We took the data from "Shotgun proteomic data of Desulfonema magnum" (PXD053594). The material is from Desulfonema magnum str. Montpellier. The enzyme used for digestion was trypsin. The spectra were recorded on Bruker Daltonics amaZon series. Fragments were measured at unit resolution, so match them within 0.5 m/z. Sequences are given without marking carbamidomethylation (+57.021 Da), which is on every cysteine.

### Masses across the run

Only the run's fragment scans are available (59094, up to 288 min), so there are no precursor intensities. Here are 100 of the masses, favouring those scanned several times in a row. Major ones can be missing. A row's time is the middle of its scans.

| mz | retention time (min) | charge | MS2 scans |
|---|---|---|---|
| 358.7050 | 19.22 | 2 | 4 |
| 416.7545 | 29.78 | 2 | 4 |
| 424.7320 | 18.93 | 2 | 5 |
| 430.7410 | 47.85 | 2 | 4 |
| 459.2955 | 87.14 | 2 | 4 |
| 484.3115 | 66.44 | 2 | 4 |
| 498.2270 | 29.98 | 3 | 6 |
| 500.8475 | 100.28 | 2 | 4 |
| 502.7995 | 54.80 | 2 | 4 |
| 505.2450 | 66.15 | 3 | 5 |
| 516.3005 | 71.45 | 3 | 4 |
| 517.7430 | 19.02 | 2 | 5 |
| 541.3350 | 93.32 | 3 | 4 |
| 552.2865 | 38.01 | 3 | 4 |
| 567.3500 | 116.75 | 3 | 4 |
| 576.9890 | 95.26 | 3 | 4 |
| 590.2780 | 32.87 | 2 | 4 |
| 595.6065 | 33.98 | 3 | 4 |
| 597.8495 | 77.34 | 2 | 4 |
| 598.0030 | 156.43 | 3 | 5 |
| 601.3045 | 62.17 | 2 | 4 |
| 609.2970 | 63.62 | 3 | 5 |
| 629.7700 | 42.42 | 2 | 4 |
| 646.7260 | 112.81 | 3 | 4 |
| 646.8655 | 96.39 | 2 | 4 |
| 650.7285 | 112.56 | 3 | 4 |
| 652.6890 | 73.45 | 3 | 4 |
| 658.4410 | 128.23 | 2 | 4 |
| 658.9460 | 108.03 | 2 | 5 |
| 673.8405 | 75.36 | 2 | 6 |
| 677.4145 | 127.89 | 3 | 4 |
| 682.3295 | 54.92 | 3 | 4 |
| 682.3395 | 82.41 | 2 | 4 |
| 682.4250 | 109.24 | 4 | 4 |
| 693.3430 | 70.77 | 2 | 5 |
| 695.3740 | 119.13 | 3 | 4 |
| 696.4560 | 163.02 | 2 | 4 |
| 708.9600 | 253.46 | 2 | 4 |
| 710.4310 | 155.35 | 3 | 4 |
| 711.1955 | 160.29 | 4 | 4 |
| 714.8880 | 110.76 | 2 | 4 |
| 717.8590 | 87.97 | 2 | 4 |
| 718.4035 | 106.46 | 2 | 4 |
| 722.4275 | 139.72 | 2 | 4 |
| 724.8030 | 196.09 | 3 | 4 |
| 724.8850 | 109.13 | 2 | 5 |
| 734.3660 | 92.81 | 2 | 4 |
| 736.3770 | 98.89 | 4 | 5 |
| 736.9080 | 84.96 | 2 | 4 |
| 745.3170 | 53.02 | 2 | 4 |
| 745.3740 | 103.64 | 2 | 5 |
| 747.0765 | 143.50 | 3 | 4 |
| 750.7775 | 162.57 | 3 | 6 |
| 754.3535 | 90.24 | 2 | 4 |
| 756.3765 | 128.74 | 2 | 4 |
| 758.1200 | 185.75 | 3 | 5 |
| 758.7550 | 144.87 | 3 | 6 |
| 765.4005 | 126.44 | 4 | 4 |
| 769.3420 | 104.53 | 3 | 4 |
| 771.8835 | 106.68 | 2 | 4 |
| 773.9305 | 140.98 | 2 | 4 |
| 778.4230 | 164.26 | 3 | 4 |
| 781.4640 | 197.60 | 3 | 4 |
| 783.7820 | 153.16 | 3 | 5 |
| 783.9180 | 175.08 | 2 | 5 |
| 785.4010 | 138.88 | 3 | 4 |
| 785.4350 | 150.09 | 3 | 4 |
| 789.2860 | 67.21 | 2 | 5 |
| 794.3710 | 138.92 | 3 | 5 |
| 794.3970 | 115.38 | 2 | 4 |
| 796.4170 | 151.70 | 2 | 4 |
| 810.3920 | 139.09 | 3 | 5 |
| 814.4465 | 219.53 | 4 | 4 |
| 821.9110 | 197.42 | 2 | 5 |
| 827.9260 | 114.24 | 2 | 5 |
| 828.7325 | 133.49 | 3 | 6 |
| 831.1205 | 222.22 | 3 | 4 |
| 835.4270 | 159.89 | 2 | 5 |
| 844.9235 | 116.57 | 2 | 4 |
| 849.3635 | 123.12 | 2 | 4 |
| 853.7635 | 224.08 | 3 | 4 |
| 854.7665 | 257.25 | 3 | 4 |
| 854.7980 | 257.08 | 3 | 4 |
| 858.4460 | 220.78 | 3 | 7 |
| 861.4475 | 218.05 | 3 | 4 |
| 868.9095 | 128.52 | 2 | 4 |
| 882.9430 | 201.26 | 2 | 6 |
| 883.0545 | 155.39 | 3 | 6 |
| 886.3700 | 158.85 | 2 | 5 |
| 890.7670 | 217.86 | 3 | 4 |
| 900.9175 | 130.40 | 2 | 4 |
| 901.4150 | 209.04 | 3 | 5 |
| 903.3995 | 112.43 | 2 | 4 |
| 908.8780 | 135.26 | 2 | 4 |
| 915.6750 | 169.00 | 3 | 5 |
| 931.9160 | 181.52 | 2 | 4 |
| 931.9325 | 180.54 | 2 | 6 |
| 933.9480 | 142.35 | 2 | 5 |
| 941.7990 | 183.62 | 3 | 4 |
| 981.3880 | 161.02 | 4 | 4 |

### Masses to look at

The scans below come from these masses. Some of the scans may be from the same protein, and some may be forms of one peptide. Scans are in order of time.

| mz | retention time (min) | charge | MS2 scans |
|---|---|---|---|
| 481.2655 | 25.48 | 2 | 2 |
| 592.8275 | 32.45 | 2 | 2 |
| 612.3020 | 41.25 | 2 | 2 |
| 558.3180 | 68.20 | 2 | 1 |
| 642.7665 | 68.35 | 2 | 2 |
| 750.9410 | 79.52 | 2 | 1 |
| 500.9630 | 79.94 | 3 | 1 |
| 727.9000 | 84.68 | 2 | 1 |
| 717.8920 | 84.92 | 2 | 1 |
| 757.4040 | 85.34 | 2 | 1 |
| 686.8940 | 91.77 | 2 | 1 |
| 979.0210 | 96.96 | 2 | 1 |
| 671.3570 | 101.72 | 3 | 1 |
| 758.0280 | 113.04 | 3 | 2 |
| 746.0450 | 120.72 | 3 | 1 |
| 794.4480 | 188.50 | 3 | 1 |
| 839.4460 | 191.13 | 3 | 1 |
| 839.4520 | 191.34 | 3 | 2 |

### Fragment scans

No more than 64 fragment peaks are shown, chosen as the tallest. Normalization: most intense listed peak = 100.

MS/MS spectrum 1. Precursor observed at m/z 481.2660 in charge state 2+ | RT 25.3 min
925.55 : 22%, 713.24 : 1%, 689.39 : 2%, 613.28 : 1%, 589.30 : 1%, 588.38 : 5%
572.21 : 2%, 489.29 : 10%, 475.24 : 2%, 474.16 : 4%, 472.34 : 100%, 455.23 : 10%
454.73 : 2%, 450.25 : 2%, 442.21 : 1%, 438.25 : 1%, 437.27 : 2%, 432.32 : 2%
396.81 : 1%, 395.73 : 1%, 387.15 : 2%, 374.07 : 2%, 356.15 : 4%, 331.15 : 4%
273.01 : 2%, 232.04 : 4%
Sequence: GNTTVGTVGR (high, 99%)
Matched peaks: 232.04 = y2 +GR; 331.15 = y3 +V; 489.29 = y5 +GT; 588.38 = y6 +V; 689.39 = y7 +T; 356.15 = b4-H2O; 455.23 = b5-H2O; 472.34 = precursor-H2O^2+; 589.30 = y6 13C

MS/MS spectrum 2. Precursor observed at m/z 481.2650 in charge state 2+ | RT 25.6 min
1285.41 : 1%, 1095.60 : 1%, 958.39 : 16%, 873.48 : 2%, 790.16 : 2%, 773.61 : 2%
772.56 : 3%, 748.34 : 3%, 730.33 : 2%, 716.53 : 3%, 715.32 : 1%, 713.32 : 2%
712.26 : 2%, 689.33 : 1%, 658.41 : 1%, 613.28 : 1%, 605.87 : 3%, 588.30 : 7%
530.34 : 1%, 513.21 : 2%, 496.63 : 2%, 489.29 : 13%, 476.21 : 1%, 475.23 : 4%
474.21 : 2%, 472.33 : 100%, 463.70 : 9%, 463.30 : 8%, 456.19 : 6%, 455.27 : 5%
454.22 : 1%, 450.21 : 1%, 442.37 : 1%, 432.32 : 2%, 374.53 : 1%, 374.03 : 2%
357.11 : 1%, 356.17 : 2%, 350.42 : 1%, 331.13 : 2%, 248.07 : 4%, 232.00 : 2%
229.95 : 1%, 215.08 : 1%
Same precursor as scan 1 and at about the same time. The peaks in common include scan 1's y2, y3, y5 and y6.
Sequence: GNTTVGTVGR (high, 99%)
Matched peaks: 232.00 = y2 +GR; 331.13 = y3 +V; 489.29 = y5 +GT; 588.30 = y6 +V; 790.16 = y8 +TT; 772.56 = y8-H2O; 356.17 = b4-H2O; 455.27 = b5-H2O; 456.19 = b5-NH3; 713.32 = b8-NH3; 472.33 = precursor-H2O^2+; 773.61 = y8-H2O 13C

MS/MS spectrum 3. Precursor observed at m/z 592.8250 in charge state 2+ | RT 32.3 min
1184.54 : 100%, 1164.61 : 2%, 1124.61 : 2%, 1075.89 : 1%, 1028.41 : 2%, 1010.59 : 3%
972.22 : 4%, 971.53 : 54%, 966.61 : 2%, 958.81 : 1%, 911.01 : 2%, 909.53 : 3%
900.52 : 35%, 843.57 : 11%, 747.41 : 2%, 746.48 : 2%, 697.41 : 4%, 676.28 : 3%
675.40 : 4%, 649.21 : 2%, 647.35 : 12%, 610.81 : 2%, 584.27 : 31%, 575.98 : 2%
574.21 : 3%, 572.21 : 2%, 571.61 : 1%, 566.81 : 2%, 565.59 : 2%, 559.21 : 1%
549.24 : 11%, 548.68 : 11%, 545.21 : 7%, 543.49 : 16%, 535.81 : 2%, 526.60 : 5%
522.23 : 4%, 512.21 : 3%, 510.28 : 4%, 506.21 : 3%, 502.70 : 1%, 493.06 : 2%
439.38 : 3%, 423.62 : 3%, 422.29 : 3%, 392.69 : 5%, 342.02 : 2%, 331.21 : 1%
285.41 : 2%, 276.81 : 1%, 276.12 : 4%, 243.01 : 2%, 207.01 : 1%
Sequence: VNAGPVHAYTR (high, 99%)
Matched peaks: 276.12 = y2 +TR; 510.28 = y4 +AY; 647.35 = y5 +H; 843.57 = y7 +PV; 900.52 = y8 +G; 971.53 = y9 +A; 543.49 = y10^2+ +N; 675.40 = b7; 909.53 = b9 +AY; 1010.59 = b10 +T; 584.27 = precursor-H2O^2+

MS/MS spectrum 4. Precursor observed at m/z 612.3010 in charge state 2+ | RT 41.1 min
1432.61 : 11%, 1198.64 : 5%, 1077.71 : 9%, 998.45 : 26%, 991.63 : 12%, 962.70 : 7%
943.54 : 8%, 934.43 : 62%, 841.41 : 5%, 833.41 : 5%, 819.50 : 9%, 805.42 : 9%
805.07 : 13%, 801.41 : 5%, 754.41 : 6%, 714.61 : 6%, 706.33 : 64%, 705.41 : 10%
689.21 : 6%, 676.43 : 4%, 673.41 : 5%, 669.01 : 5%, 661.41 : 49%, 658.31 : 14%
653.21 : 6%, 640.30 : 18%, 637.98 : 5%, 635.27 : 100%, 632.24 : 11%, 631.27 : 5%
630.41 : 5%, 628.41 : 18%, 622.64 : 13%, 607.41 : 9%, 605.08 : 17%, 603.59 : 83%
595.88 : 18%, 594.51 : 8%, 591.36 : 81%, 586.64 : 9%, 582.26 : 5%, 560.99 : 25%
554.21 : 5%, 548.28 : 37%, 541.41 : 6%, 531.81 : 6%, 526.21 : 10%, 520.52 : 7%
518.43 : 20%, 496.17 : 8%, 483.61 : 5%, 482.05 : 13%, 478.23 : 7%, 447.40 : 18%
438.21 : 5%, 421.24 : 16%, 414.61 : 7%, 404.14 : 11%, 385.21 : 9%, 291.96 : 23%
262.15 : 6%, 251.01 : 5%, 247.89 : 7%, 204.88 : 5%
Sequence: TMATLSATGQDK (high, 99%)
Matched peaks: 262.15 = y2 +DK; 447.40 = y4 +GQ; 548.28 = y5 +T; 706.33 = y7 +SA; 819.50 = y8 +L; 991.63 = y10 +AT; 518.43 = b5; 676.43 = b7 +SA; 962.70 = b10 +TGQ; 1077.71 = b11 +D; 801.41 = y8-H2O; 658.31 = b7-H2O; 603.59 = precursor-H2O^2+

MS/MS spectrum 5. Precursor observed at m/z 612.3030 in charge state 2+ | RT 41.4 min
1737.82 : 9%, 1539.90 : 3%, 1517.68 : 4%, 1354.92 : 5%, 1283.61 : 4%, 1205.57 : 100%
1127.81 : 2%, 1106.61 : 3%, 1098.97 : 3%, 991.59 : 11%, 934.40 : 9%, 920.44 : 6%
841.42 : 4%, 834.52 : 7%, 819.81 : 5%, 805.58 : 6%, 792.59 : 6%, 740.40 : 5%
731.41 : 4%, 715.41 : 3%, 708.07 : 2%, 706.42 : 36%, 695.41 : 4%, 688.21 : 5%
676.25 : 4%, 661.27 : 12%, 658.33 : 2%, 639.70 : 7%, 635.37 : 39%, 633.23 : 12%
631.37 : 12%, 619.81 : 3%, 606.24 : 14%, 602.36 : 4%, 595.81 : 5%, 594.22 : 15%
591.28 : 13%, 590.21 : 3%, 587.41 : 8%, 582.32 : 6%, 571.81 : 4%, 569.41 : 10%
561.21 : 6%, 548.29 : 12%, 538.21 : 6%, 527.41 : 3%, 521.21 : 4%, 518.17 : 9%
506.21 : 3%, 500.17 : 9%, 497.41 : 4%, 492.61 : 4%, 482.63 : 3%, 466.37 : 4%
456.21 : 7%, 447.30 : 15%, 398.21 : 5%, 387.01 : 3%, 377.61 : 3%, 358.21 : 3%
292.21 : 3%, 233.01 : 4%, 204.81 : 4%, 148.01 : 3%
The same precursor as scan 4 and at about the same time. Recurring here: that scan's b5, y4, y5, y7 and y10.
Sequence: TMATLSATGQDK (high, 99%)
Matched peaks: 447.30 = y4; 548.29 = y5 +T; 706.42 = y7 +SA; 920.44 = y9 +TL; 991.59 = y10 +A; 518.17 = b5; 834.52 = b9; 602.36 = y6-NH3; 500.17 = b5-H2O; 587.41 = b6-H2O; 658.33 = b7-H2O

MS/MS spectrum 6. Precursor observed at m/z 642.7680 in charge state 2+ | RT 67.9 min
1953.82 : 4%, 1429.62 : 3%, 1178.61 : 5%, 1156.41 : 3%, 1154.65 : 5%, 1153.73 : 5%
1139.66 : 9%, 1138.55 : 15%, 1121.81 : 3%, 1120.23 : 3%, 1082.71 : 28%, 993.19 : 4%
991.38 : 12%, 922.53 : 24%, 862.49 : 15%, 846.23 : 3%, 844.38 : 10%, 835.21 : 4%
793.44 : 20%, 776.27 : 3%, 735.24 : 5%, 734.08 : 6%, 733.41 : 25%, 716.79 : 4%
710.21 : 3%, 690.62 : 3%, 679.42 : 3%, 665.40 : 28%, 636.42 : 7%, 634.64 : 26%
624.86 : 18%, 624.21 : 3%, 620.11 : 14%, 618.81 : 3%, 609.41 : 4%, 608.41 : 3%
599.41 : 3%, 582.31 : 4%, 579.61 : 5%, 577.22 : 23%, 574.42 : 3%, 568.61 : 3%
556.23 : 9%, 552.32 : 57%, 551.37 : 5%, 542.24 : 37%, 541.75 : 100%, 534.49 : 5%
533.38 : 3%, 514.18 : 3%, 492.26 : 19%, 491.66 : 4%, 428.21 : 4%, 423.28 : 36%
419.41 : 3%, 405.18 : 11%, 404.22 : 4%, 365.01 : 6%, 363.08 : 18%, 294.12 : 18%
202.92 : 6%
Sequence: MACEQIEEFK (high, 99%)
Matched peaks: 294.12 = y2 +FK; 423.28 = y3 +E; 552.32 = y4 +E; 665.40 = y5 +I; 793.44 = y6 +Q; 922.53 = y7 +E; 1082.71 = y8 +C; 541.75 = y8^2+; 1153.73 = y9 +A; 577.22 = y9^2+; 363.08 = b3 +MAC; 492.26 = b4 +E; 620.11 = b5 +Q; 733.41 = b6 +I; 862.49 = b7 +E; 991.38 = b8 +E; 1138.55 = b9 +F; 405.18 = y3-H2O; 534.49 = y4-H2O; 844.38 = b7-H2O; 634.64 = precursor-NH3^2+; 1139.66 = b9 13C

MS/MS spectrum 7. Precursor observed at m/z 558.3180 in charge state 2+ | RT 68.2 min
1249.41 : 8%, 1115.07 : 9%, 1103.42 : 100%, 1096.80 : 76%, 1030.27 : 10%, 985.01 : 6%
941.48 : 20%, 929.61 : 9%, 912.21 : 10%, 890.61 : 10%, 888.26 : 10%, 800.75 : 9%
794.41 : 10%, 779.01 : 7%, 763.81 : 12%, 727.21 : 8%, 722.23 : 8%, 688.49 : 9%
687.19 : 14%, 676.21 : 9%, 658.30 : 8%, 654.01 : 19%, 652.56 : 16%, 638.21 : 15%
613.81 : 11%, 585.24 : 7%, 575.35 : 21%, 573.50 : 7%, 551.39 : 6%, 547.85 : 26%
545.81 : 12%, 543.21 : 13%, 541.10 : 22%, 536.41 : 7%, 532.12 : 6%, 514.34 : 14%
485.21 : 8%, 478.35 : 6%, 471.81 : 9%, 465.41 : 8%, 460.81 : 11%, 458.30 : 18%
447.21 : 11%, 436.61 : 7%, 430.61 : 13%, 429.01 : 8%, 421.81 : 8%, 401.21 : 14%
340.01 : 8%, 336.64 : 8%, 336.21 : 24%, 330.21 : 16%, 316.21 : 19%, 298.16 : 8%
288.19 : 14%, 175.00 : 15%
Sequence: VSELNDGIIR (high, 99%)
Matched peaks: 175.00 = y1 +R; 288.19 = y2 +I; 458.30 = y4 +GI; 929.61 = y8; 465.41 = y8^2+; 316.21 = b3 +VSE; 543.21 = b5 +LN; 658.30 = b6 +D; 941.48 = b9 +GII; 298.16 = b3-H2O; 401.21 = y3 or a4

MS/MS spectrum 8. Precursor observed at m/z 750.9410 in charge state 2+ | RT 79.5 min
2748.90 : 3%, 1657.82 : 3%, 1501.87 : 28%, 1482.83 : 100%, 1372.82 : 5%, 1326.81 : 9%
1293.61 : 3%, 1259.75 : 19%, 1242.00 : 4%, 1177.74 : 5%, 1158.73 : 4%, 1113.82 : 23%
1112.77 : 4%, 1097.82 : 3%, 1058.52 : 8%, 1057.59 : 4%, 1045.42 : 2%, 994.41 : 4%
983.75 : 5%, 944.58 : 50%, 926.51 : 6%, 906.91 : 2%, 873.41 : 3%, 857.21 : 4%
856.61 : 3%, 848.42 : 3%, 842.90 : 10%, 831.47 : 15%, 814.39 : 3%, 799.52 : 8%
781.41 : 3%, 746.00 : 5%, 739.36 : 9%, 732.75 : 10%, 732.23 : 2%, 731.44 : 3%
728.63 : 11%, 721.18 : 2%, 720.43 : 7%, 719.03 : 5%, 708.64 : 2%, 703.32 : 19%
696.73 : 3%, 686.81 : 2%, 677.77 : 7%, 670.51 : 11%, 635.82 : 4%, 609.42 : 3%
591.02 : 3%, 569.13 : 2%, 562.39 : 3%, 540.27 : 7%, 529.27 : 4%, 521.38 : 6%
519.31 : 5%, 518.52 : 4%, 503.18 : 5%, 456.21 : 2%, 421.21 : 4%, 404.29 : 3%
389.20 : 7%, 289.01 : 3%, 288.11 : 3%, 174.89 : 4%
Sequence: KITTILQNAETIR (high, 99%)
Matched peaks: 288.11 = y2 +IR; 389.20 = y3 +T; 518.52 = y4 +E; 703.32 = y6 +NA; 831.47 = y7 +Q; 944.58 = y8 +L; 1057.59 = y9 +I; 1158.73 = y10 +T; 1259.75 = y11 +T; 1372.82 = y12 +I; 670.51 = b6; 983.75 = b9 +QNA; 1112.77 = b10 +E; 1326.81 = b12 +TI; 814.39 = y7-NH3; 926.51 = y8-H2O; 540.27 = b5-NH3; 781.41 = b7-NH3

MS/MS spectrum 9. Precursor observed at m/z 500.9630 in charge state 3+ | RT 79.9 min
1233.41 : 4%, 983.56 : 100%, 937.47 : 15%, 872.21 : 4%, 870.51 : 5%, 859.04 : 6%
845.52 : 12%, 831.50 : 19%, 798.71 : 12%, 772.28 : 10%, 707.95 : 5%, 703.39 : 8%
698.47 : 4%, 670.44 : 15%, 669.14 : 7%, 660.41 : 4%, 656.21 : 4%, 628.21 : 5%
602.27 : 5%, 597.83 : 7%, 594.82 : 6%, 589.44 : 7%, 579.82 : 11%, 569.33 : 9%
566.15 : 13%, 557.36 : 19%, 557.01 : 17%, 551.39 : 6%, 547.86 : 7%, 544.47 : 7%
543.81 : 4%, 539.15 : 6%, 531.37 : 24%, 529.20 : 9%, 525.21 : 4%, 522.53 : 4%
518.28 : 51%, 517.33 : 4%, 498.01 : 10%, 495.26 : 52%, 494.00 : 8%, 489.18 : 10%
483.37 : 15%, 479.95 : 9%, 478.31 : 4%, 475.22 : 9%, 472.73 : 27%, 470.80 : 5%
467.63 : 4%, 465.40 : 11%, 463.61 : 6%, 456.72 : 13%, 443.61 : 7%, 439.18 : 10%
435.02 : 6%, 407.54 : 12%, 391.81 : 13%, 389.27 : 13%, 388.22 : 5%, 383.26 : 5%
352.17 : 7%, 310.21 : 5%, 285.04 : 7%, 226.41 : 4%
Same neutral mass as scan 8, in a different charge state and at about the same time. Shared peaks include that scan's b6, b9, y3, y4, y6 and y7.
Sequence: KITTILQNAETIR (high, 99%)
Matched peaks: 389.27 = y3 +TIR; 518.28 = y4 +E; 589.44 = y5 +A; 703.39 = y6 +N; 352.17 = y6^2+; 831.50 = y7 +Q; 472.73 = y8^2+ +L; 529.20 = y9^2+ +I; 579.82 = y10^2+ +T; 557.36 = b5; 670.44 = b6 +L; 456.72 = b8^2+ +QN; 983.56 = b9 +A; 557.01 = b10^2+ +E; 483.37 = b9-H2O^2+; 547.86 = b10-H2O^2+; 495.26 = precursor-H2O^3+

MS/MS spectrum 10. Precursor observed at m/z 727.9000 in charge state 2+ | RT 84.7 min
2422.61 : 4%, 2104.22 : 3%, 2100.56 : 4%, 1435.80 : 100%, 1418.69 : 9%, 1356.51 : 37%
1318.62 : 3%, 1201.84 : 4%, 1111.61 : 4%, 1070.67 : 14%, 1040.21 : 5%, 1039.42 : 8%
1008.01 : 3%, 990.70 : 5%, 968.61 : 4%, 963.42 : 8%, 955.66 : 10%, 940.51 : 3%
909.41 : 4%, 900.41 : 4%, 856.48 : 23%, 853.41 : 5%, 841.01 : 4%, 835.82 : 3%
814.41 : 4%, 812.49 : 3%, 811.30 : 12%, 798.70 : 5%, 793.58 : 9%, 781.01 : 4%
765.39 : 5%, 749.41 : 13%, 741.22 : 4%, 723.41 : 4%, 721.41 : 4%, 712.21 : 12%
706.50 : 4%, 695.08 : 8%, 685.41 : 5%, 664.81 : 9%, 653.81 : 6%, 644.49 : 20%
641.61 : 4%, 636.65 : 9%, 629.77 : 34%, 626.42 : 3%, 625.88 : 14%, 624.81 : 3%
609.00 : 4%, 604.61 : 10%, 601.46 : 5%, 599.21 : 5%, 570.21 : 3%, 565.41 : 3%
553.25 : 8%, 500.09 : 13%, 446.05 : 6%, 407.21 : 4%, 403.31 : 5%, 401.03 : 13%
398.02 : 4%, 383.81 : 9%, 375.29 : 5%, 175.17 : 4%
Sequence: VPGMDVPDEVIKR (high, 99%)
Matched peaks: 175.17 = y1 +R; 644.49 = y5; 856.48 = y7 +PD; 955.66 = y8 +V; 1070.67 = y9 +D; 1201.84 = y10 +M; 601.46 = y10^2+; 629.77 = y11^2+ +G; 500.09 = b5; 599.21 = b6 +V; 811.30 = b8 +PD; 940.51 = b9 +E; 1039.42 = b10 +V; 626.42 = y5-H2O; 741.22 = y6-H2O; 793.58 = b8-H2O; 812.49 = b8 13C

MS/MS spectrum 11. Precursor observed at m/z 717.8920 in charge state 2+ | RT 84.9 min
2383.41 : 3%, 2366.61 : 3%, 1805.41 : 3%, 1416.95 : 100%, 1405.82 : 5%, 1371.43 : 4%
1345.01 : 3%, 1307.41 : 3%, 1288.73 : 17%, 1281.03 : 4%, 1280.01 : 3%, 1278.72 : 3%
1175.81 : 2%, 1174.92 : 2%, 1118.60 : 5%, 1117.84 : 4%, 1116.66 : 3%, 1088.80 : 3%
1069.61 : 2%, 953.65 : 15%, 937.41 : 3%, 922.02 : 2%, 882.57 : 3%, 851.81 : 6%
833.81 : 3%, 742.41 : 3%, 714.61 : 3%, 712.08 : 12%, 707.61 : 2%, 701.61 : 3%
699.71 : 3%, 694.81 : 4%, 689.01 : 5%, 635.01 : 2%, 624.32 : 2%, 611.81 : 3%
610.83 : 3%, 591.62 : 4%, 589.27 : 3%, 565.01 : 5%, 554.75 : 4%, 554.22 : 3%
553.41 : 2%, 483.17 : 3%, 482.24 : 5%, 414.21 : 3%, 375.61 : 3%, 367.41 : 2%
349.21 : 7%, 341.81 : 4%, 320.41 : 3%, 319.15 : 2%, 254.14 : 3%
Sequence: RPLMLISAAYGDK (high, 99%)
Matched peaks: 319.15 = y3 +GDK; 482.24 = y4 +Y; 553.41 = y5 +A; 624.32 = y6 +A; 937.41 = y9 +LIS; 591.62 = y11^2+ +LM; 1278.72 = y12 +P; 254.14 = b2 +RP; 367.41 = b3 +L; 882.57 = b8; 953.65 = b9 +A; 1116.66 = b10 +Y; 1288.73 = b12 +GD; 349.21 = b3-H2O; 707.61 = b6-NH3

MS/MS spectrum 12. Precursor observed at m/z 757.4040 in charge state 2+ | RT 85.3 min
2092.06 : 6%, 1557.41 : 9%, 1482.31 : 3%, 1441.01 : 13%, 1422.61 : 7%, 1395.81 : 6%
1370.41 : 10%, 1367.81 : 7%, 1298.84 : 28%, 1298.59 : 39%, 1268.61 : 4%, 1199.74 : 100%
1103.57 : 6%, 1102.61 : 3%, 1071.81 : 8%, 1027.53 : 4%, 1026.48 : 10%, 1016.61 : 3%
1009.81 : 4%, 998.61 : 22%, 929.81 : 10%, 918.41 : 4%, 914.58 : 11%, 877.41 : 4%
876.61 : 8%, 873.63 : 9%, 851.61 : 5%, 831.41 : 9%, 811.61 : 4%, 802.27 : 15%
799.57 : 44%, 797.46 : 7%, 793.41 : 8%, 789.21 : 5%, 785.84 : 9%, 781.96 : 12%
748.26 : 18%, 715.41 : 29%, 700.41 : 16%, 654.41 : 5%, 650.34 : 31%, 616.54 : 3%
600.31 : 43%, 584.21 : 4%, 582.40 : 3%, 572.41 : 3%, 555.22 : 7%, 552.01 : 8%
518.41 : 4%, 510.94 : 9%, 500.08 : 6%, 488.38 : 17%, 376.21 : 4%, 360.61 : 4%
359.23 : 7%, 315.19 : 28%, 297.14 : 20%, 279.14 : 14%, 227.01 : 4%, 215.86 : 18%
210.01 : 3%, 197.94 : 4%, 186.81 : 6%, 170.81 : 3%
Sequence: SKVPGMDVPDEVIK (high, 99%)
Matched peaks: 359.23 = y3 +VIK; 488.38 = y4 +E; 700.41 = y6 +PD; 799.57 = y7 +V; 914.58 = y8 +D; 1102.61 = y10 +GM; 552.01 = y10^2+; 1199.74 = y11 +P; 1298.59 = y12 +V; 315.19 = b3 +SKV; 600.31 = b6 +PGM; 715.41 = b7 +D; 1026.48 = b10 +VPD; 1367.81 = b13 +EVI; 297.14 = b3-H2O; 582.40 = b6-H2O; 797.46 = b8-NH3; 572.41 = a6; 998.61 = a10; 748.26 = precursor-H2O^2+

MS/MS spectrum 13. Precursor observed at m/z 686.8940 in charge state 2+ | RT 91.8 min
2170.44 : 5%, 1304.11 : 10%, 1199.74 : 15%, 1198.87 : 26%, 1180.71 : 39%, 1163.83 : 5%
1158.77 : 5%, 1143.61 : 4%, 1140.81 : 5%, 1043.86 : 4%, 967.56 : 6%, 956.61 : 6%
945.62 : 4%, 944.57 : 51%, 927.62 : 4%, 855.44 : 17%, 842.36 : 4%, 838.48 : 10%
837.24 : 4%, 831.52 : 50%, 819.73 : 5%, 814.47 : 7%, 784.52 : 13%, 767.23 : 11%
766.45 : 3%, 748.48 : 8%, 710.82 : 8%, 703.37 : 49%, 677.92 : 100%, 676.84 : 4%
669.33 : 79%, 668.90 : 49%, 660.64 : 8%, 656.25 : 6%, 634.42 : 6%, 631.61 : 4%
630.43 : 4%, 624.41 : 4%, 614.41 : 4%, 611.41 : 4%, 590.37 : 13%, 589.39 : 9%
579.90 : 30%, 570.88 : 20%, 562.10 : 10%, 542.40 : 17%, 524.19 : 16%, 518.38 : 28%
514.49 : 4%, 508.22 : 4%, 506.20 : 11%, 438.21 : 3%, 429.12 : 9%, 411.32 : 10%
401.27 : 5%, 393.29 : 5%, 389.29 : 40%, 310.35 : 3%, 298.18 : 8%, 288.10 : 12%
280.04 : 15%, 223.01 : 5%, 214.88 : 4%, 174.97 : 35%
Against scan 9, this peptide measures about 128.09 Da lighter. Recurring here: that scan's y3, y4, y5, y6, y7 and y10^2+. Shifted by that mass: that scan's b5 to 429.12 (b4 here), b6 to 542.40 (b5 here), b9 to 855.44 (b8 here).
Sequence: ITTILQNAETIR (high, 99%)
Matched peaks: 174.97 = y1 +R; 389.29 = y3 +TI; 518.38 = y4 +E; 589.39 = y5 +A; 703.37 = y6 +N; 831.52 = y7 +Q; 944.57 = y8 +L; 1158.77 = y10 +TI; 579.90 = y10^2+; 630.43 = y11^2+ +T; 429.12 = b4; 542.40 = b5 +L; 784.52 = b7 +QN; 855.44 = b8 +A; 1198.87 = b11 +ETI; 814.47 = y7-NH3; 927.62 = y8-NH3; 1140.81 = y10-H2O; 570.88 = y10-H2O^2+; 298.18 = b3-H2O; 411.32 = b4-H2O; 766.45 = b7-H2O; 838.48 = b8-NH3; 967.56 = b9-NH3; 1180.71 = b11-H2O; 401.27 = a4; 514.49 = a5; 956.61 = a9; 288.10 = y2 or a3; 677.92 = precursor-H2O^2+; 945.62 = y8 13C; 1199.74 = b11 13C

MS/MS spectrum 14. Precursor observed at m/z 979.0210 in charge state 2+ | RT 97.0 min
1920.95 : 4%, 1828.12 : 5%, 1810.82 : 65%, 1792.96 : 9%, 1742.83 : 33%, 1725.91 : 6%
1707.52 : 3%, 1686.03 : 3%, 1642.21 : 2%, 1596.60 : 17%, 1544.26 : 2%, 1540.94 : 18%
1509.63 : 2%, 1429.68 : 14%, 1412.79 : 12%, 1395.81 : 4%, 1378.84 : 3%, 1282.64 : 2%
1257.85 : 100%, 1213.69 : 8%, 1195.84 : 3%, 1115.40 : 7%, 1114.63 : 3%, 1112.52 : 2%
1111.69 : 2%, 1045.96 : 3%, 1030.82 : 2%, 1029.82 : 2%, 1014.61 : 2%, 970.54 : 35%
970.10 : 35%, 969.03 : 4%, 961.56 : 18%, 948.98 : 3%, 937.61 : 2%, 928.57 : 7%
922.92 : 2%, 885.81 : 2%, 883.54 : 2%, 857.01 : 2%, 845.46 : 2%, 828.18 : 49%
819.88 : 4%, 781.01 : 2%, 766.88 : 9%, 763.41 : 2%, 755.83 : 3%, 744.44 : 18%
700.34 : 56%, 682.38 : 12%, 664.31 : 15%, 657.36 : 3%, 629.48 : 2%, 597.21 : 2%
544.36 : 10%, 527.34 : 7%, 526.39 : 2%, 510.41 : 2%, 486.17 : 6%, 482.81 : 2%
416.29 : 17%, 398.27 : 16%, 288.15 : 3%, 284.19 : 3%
Sequence: LTSPEGDPMSVVSLKPGDK (high, 99%)
Matched peaks: 416.29 = y4; 544.36 = y5 +K; 657.36 = y6 +L; 744.44 = y7 +S; 1257.85 = y12; 1429.68 = y14 +GD; 828.18 = y16^2+ +PE; 1742.83 = y17 +S; 700.34 = b7; 928.57 = b9 +PM; 1114.63 = b11 +SV; 1213.69 = b12 +V; 1810.82 = b18; 398.27 = y4-H2O; 526.39 = y5-H2O; 527.34 = y5-NH3; 1412.79 = y14-NH3; 1540.94 = y15-H2O; 1725.91 = y17-NH3; 284.19 = b3-H2O; 682.38 = b7-H2O; 1282.64 = b13-H2O; 1395.81 = b14-H2O; 1792.96 = b18-H2O; 970.10 = precursor-H2O^2+

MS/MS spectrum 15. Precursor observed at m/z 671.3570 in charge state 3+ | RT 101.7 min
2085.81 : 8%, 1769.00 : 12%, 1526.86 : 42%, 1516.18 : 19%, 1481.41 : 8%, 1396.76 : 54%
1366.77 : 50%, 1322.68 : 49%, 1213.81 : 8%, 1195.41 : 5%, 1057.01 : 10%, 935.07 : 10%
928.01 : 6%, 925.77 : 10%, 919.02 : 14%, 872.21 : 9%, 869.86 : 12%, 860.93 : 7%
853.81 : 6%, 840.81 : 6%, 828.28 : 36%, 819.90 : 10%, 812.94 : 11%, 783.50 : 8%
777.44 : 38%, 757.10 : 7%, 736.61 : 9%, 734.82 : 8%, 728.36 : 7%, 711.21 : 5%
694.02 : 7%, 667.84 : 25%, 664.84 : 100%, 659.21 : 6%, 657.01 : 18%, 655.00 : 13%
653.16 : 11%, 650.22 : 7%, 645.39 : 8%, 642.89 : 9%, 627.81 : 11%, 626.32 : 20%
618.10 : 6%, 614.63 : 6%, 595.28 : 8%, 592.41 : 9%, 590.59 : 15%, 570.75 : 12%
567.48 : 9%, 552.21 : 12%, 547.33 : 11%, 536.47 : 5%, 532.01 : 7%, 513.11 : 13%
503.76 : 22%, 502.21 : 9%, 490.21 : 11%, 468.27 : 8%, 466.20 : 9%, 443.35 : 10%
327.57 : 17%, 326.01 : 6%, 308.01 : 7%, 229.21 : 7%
Sequence: not identified

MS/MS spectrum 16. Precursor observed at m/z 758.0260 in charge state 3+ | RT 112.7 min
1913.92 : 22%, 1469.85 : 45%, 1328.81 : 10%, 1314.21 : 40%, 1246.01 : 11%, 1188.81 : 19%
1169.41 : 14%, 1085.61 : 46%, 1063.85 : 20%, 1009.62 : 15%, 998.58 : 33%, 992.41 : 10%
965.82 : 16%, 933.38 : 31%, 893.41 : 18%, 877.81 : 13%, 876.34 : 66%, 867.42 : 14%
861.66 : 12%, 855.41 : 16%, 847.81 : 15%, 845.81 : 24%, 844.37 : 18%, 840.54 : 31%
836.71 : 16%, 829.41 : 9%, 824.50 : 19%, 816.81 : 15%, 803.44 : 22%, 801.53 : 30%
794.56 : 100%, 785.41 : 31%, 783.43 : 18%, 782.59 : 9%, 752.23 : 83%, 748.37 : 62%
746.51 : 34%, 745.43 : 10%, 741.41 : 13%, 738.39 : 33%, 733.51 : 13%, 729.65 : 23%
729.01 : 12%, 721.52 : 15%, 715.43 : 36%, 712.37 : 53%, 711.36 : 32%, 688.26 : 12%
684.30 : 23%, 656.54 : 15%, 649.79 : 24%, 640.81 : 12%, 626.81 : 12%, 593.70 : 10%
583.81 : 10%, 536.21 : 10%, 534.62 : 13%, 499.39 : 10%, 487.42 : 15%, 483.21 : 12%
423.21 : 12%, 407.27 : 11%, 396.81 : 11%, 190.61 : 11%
Sequence: KINAGVDFIQTQCIYNMEK (high, 98%)
Matched peaks: 407.27 = y3 +MEK; 684.30 = y5 +YN; 1085.61 = y8 +QCI; 593.70 = y9^2+ +T; 845.81 = y13^2+; 423.21 = b8^2+; 738.39 = b13^2+; 876.34 = b15^2+ +IY; 933.38 = b16^2+ +N; 729.65 = b13-H2O^2+; 867.42 = b15-H2O^2+; 1063.85 = b18^2+ or y18-H2O^2+; 752.23 = precursor-H2O^3+

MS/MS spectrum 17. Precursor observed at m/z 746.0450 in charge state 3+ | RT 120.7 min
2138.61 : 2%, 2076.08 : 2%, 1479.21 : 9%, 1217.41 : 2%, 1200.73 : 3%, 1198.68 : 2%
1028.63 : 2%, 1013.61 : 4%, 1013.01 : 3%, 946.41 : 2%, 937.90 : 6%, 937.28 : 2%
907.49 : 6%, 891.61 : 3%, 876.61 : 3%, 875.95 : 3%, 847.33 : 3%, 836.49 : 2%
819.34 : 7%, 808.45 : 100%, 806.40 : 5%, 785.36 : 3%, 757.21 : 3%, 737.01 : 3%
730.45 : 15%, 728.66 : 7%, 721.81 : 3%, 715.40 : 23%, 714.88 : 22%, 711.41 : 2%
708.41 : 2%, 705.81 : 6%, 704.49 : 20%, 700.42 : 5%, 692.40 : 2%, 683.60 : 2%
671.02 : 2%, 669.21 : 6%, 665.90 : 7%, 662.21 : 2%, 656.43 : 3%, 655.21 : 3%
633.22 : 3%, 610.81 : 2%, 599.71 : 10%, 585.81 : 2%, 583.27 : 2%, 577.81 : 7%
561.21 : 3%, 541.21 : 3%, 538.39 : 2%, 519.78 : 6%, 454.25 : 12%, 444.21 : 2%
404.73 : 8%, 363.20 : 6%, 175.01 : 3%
Sequence: IVTTALEGGADGIMVPQGYSEK (high, 99%)
Matched peaks: 363.20 = y3 +SEK; 583.27 = y5 +GY; 711.41 = y6 +Q; 808.45 = y7 +P; 404.73 = y7^2+; 907.49 = y8 +V; 454.25 = y8^2+; 519.78 = y9^2+ +M; 819.34 = y16^2+; 875.95 = y17^2+ +L; 728.66 = b7; 785.36 = b8 +G; 1028.63 = b11 +GAD; 1198.68 = b13 +GI; 599.71 = b13^2+; 714.88 = b15^2+ +MV; 700.42 = a7

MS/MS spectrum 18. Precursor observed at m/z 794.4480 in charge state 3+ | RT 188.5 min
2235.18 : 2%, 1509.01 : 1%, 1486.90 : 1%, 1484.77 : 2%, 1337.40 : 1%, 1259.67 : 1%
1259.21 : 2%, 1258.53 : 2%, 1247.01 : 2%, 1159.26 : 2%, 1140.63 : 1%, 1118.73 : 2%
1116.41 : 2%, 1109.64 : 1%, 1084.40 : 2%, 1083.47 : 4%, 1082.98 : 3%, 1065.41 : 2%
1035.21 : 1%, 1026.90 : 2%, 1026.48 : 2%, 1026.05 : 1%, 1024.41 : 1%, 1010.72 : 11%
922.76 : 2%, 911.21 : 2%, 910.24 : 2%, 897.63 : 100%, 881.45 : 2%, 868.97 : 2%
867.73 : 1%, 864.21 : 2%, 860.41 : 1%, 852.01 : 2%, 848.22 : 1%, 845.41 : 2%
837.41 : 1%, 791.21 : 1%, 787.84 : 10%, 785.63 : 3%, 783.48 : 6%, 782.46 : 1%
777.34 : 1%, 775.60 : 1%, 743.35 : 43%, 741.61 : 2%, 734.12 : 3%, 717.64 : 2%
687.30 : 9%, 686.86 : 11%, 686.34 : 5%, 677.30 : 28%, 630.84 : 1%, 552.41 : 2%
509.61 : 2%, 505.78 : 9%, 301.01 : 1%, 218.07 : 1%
Sequence: QVILQCNDWTIIPLENLIAK (fairly high, 90%)
Matched peaks: 687.30 = y6; 897.63 = y8 +PL; 1010.72 = y9 +I; 505.78 = y9^2+; 686.34 = b11^2+; 1484.77 = b12 +I; 743.35 = b12^2+; 1082.98 = b18^2+; 2235.18 = b19 +A; 783.48 = y7-NH3; 677.30 = b11-H2O^2+; 734.12 = b12-H2O^2+

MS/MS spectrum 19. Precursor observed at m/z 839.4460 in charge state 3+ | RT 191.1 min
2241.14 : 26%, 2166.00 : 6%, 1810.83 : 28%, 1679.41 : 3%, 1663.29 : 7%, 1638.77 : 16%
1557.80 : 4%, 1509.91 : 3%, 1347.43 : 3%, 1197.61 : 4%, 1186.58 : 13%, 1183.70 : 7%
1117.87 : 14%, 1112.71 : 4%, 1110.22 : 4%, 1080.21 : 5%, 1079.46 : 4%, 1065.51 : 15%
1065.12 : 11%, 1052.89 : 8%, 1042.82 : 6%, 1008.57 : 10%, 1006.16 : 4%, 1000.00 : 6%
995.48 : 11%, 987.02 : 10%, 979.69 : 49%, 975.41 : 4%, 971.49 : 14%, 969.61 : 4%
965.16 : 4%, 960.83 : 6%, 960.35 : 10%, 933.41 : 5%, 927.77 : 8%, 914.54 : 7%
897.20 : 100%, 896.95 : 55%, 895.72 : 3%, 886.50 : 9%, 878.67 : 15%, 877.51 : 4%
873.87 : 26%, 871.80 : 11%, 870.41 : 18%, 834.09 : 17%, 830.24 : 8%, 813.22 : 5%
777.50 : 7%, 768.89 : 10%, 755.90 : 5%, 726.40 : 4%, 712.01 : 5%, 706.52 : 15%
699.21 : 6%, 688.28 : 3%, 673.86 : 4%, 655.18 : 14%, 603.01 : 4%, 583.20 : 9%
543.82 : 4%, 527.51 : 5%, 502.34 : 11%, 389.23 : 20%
Sequence: GAADVIAQVQNLEEAETAFGILEK (fairly high, 90%)
Matched peaks: 389.23 = y3 +LEK; 502.34 = y4 +I; 706.52 = y6 +FG; 777.50 = y7 +A; 878.67 = y8 +T; 960.35 = y17^2+; 995.48 = y18^2+ +A; 726.40 = b8; 655.18 = b13^2+; 1509.91 = b15 +EA; 1638.77 = b16 +E; 870.41 = b17^2+ +T; 1810.83 = b18 +A; 979.69 = b19^2+ +F; 2241.14 = b22 +GIL; 897.20 = b18-H2O^2+

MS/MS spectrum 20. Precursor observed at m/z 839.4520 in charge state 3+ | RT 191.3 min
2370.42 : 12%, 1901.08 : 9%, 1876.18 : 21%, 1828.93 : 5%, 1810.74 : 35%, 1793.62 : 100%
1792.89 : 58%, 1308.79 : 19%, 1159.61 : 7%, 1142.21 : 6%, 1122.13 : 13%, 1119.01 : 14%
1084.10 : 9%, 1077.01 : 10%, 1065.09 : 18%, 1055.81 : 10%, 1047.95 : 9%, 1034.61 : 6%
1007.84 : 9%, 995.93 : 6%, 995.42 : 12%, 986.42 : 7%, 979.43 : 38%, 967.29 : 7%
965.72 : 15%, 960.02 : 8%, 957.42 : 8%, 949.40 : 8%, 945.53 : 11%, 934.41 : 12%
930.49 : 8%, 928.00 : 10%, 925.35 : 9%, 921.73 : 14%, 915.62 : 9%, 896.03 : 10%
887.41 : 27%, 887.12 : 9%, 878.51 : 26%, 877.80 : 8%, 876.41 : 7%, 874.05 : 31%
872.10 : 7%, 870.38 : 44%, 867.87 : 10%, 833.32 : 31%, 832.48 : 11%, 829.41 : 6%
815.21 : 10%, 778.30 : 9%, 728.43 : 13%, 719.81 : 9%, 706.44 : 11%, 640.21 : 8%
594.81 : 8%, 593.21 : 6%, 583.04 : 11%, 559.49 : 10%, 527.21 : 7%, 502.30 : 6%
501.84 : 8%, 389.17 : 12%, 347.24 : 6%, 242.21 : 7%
Same precursor as scan 19 and at about the same time. The peaks in common include scan 19's b18, b19^2+, y3, y4, y6, y8, y17^2+ and y18^2+.
Sequence: GAADVIAQVQNLEEAETAFGILEK (fairly high, 90%)
Matched peaks: 389.17 = y3 +LEK; 502.30 = y4 +I; 559.49 = y5 +G; 706.44 = y6 +F; 878.51 = y8 +TA; 896.03 = y16^2+; 960.02 = y17^2+ +Q; 995.42 = y18^2+ +A; 527.21 = b6; 719.81 = b14^2+; 870.38 = b17^2+ +AET; 1810.74 = b18 +A; 979.43 = b19^2+ +F; 2370.42 = b23; 887.12 = y16-H2O^2+; 986.42 = y18-H2O^2+; 1792.89 = b18-H2O; 1055.81 = b21-H2O^2+; 1007.84 = b20^2+ or y9; 833.32 = precursor-H2O^3+

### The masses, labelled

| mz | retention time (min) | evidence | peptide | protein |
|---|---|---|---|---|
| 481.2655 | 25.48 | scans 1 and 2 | GNTTVGTVGR | aroB1 |
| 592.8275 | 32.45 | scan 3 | VNAGPVHAYTR | aroB1 |
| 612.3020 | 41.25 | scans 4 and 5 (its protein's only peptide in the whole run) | TMATLSATGQDK | argD (rests on one peptide) |
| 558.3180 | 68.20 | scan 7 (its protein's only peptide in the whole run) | VSELNDGIIR | trpD2 (rests on one peptide) |
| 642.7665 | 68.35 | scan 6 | MACEQIEEFK | Methylenetetrahydrofolate reductase (A0A975BLZ9) |
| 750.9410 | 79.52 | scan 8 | KITTILQNAETIR | aroB1 |
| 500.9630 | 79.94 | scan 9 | KITTILQNAETIR | aroB1 |
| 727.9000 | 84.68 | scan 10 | VPGMDVPDEVIKR | Methylenetetrahydrofolate reductase (A0A975BLZ9) |
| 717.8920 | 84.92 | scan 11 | RPLMLISAAYGDK | aroB1 |
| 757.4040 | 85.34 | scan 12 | SKVPGMDVPDEVIK | Methylenetetrahydrofolate reductase (A0A975BLZ9) |
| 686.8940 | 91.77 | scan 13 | ITTILQNAETIR | aroB1 |
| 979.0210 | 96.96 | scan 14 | LTSPEGDPMSVVSLKPGDK | aroB1 |
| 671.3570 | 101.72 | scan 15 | unknown | - |
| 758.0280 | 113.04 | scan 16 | KINAGVDFIQTQCIYNMEK | Methylenetetrahydrofolate reductase (A0A975BLZ9) |
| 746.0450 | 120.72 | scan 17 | IVTTALEGGADGIMVPQGYSEK | aroB1 |
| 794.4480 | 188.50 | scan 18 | QVILQCNDWTIIPLENLIAK | aroB1 |
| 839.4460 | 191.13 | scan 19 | GAADVIAQVQNLEEAETAFGILEK | aroB1 |
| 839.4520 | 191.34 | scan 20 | GAADVIAQVQNLEEAETAFGILEK | aroB1 |

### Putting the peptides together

- Scans 1, 2, 3, 8, 9, 11, 13, 14, 17, 18, 19 and 20: 9 peptides of 3-dehydroquinate synthase (aroB1, A0A975BLL5). These scans cover residues 15-36, 80-123, 214-224, 249-258 and 264-308 of its 331 residues.
- Scans 6, 10, 12 and 16: 4 peptides of Methylenetetrahydrofolate reductase (dnm_036670, A0A975BLZ9). These scans cover residues 179-197, 234-248 and 264-273 of its 308 residues.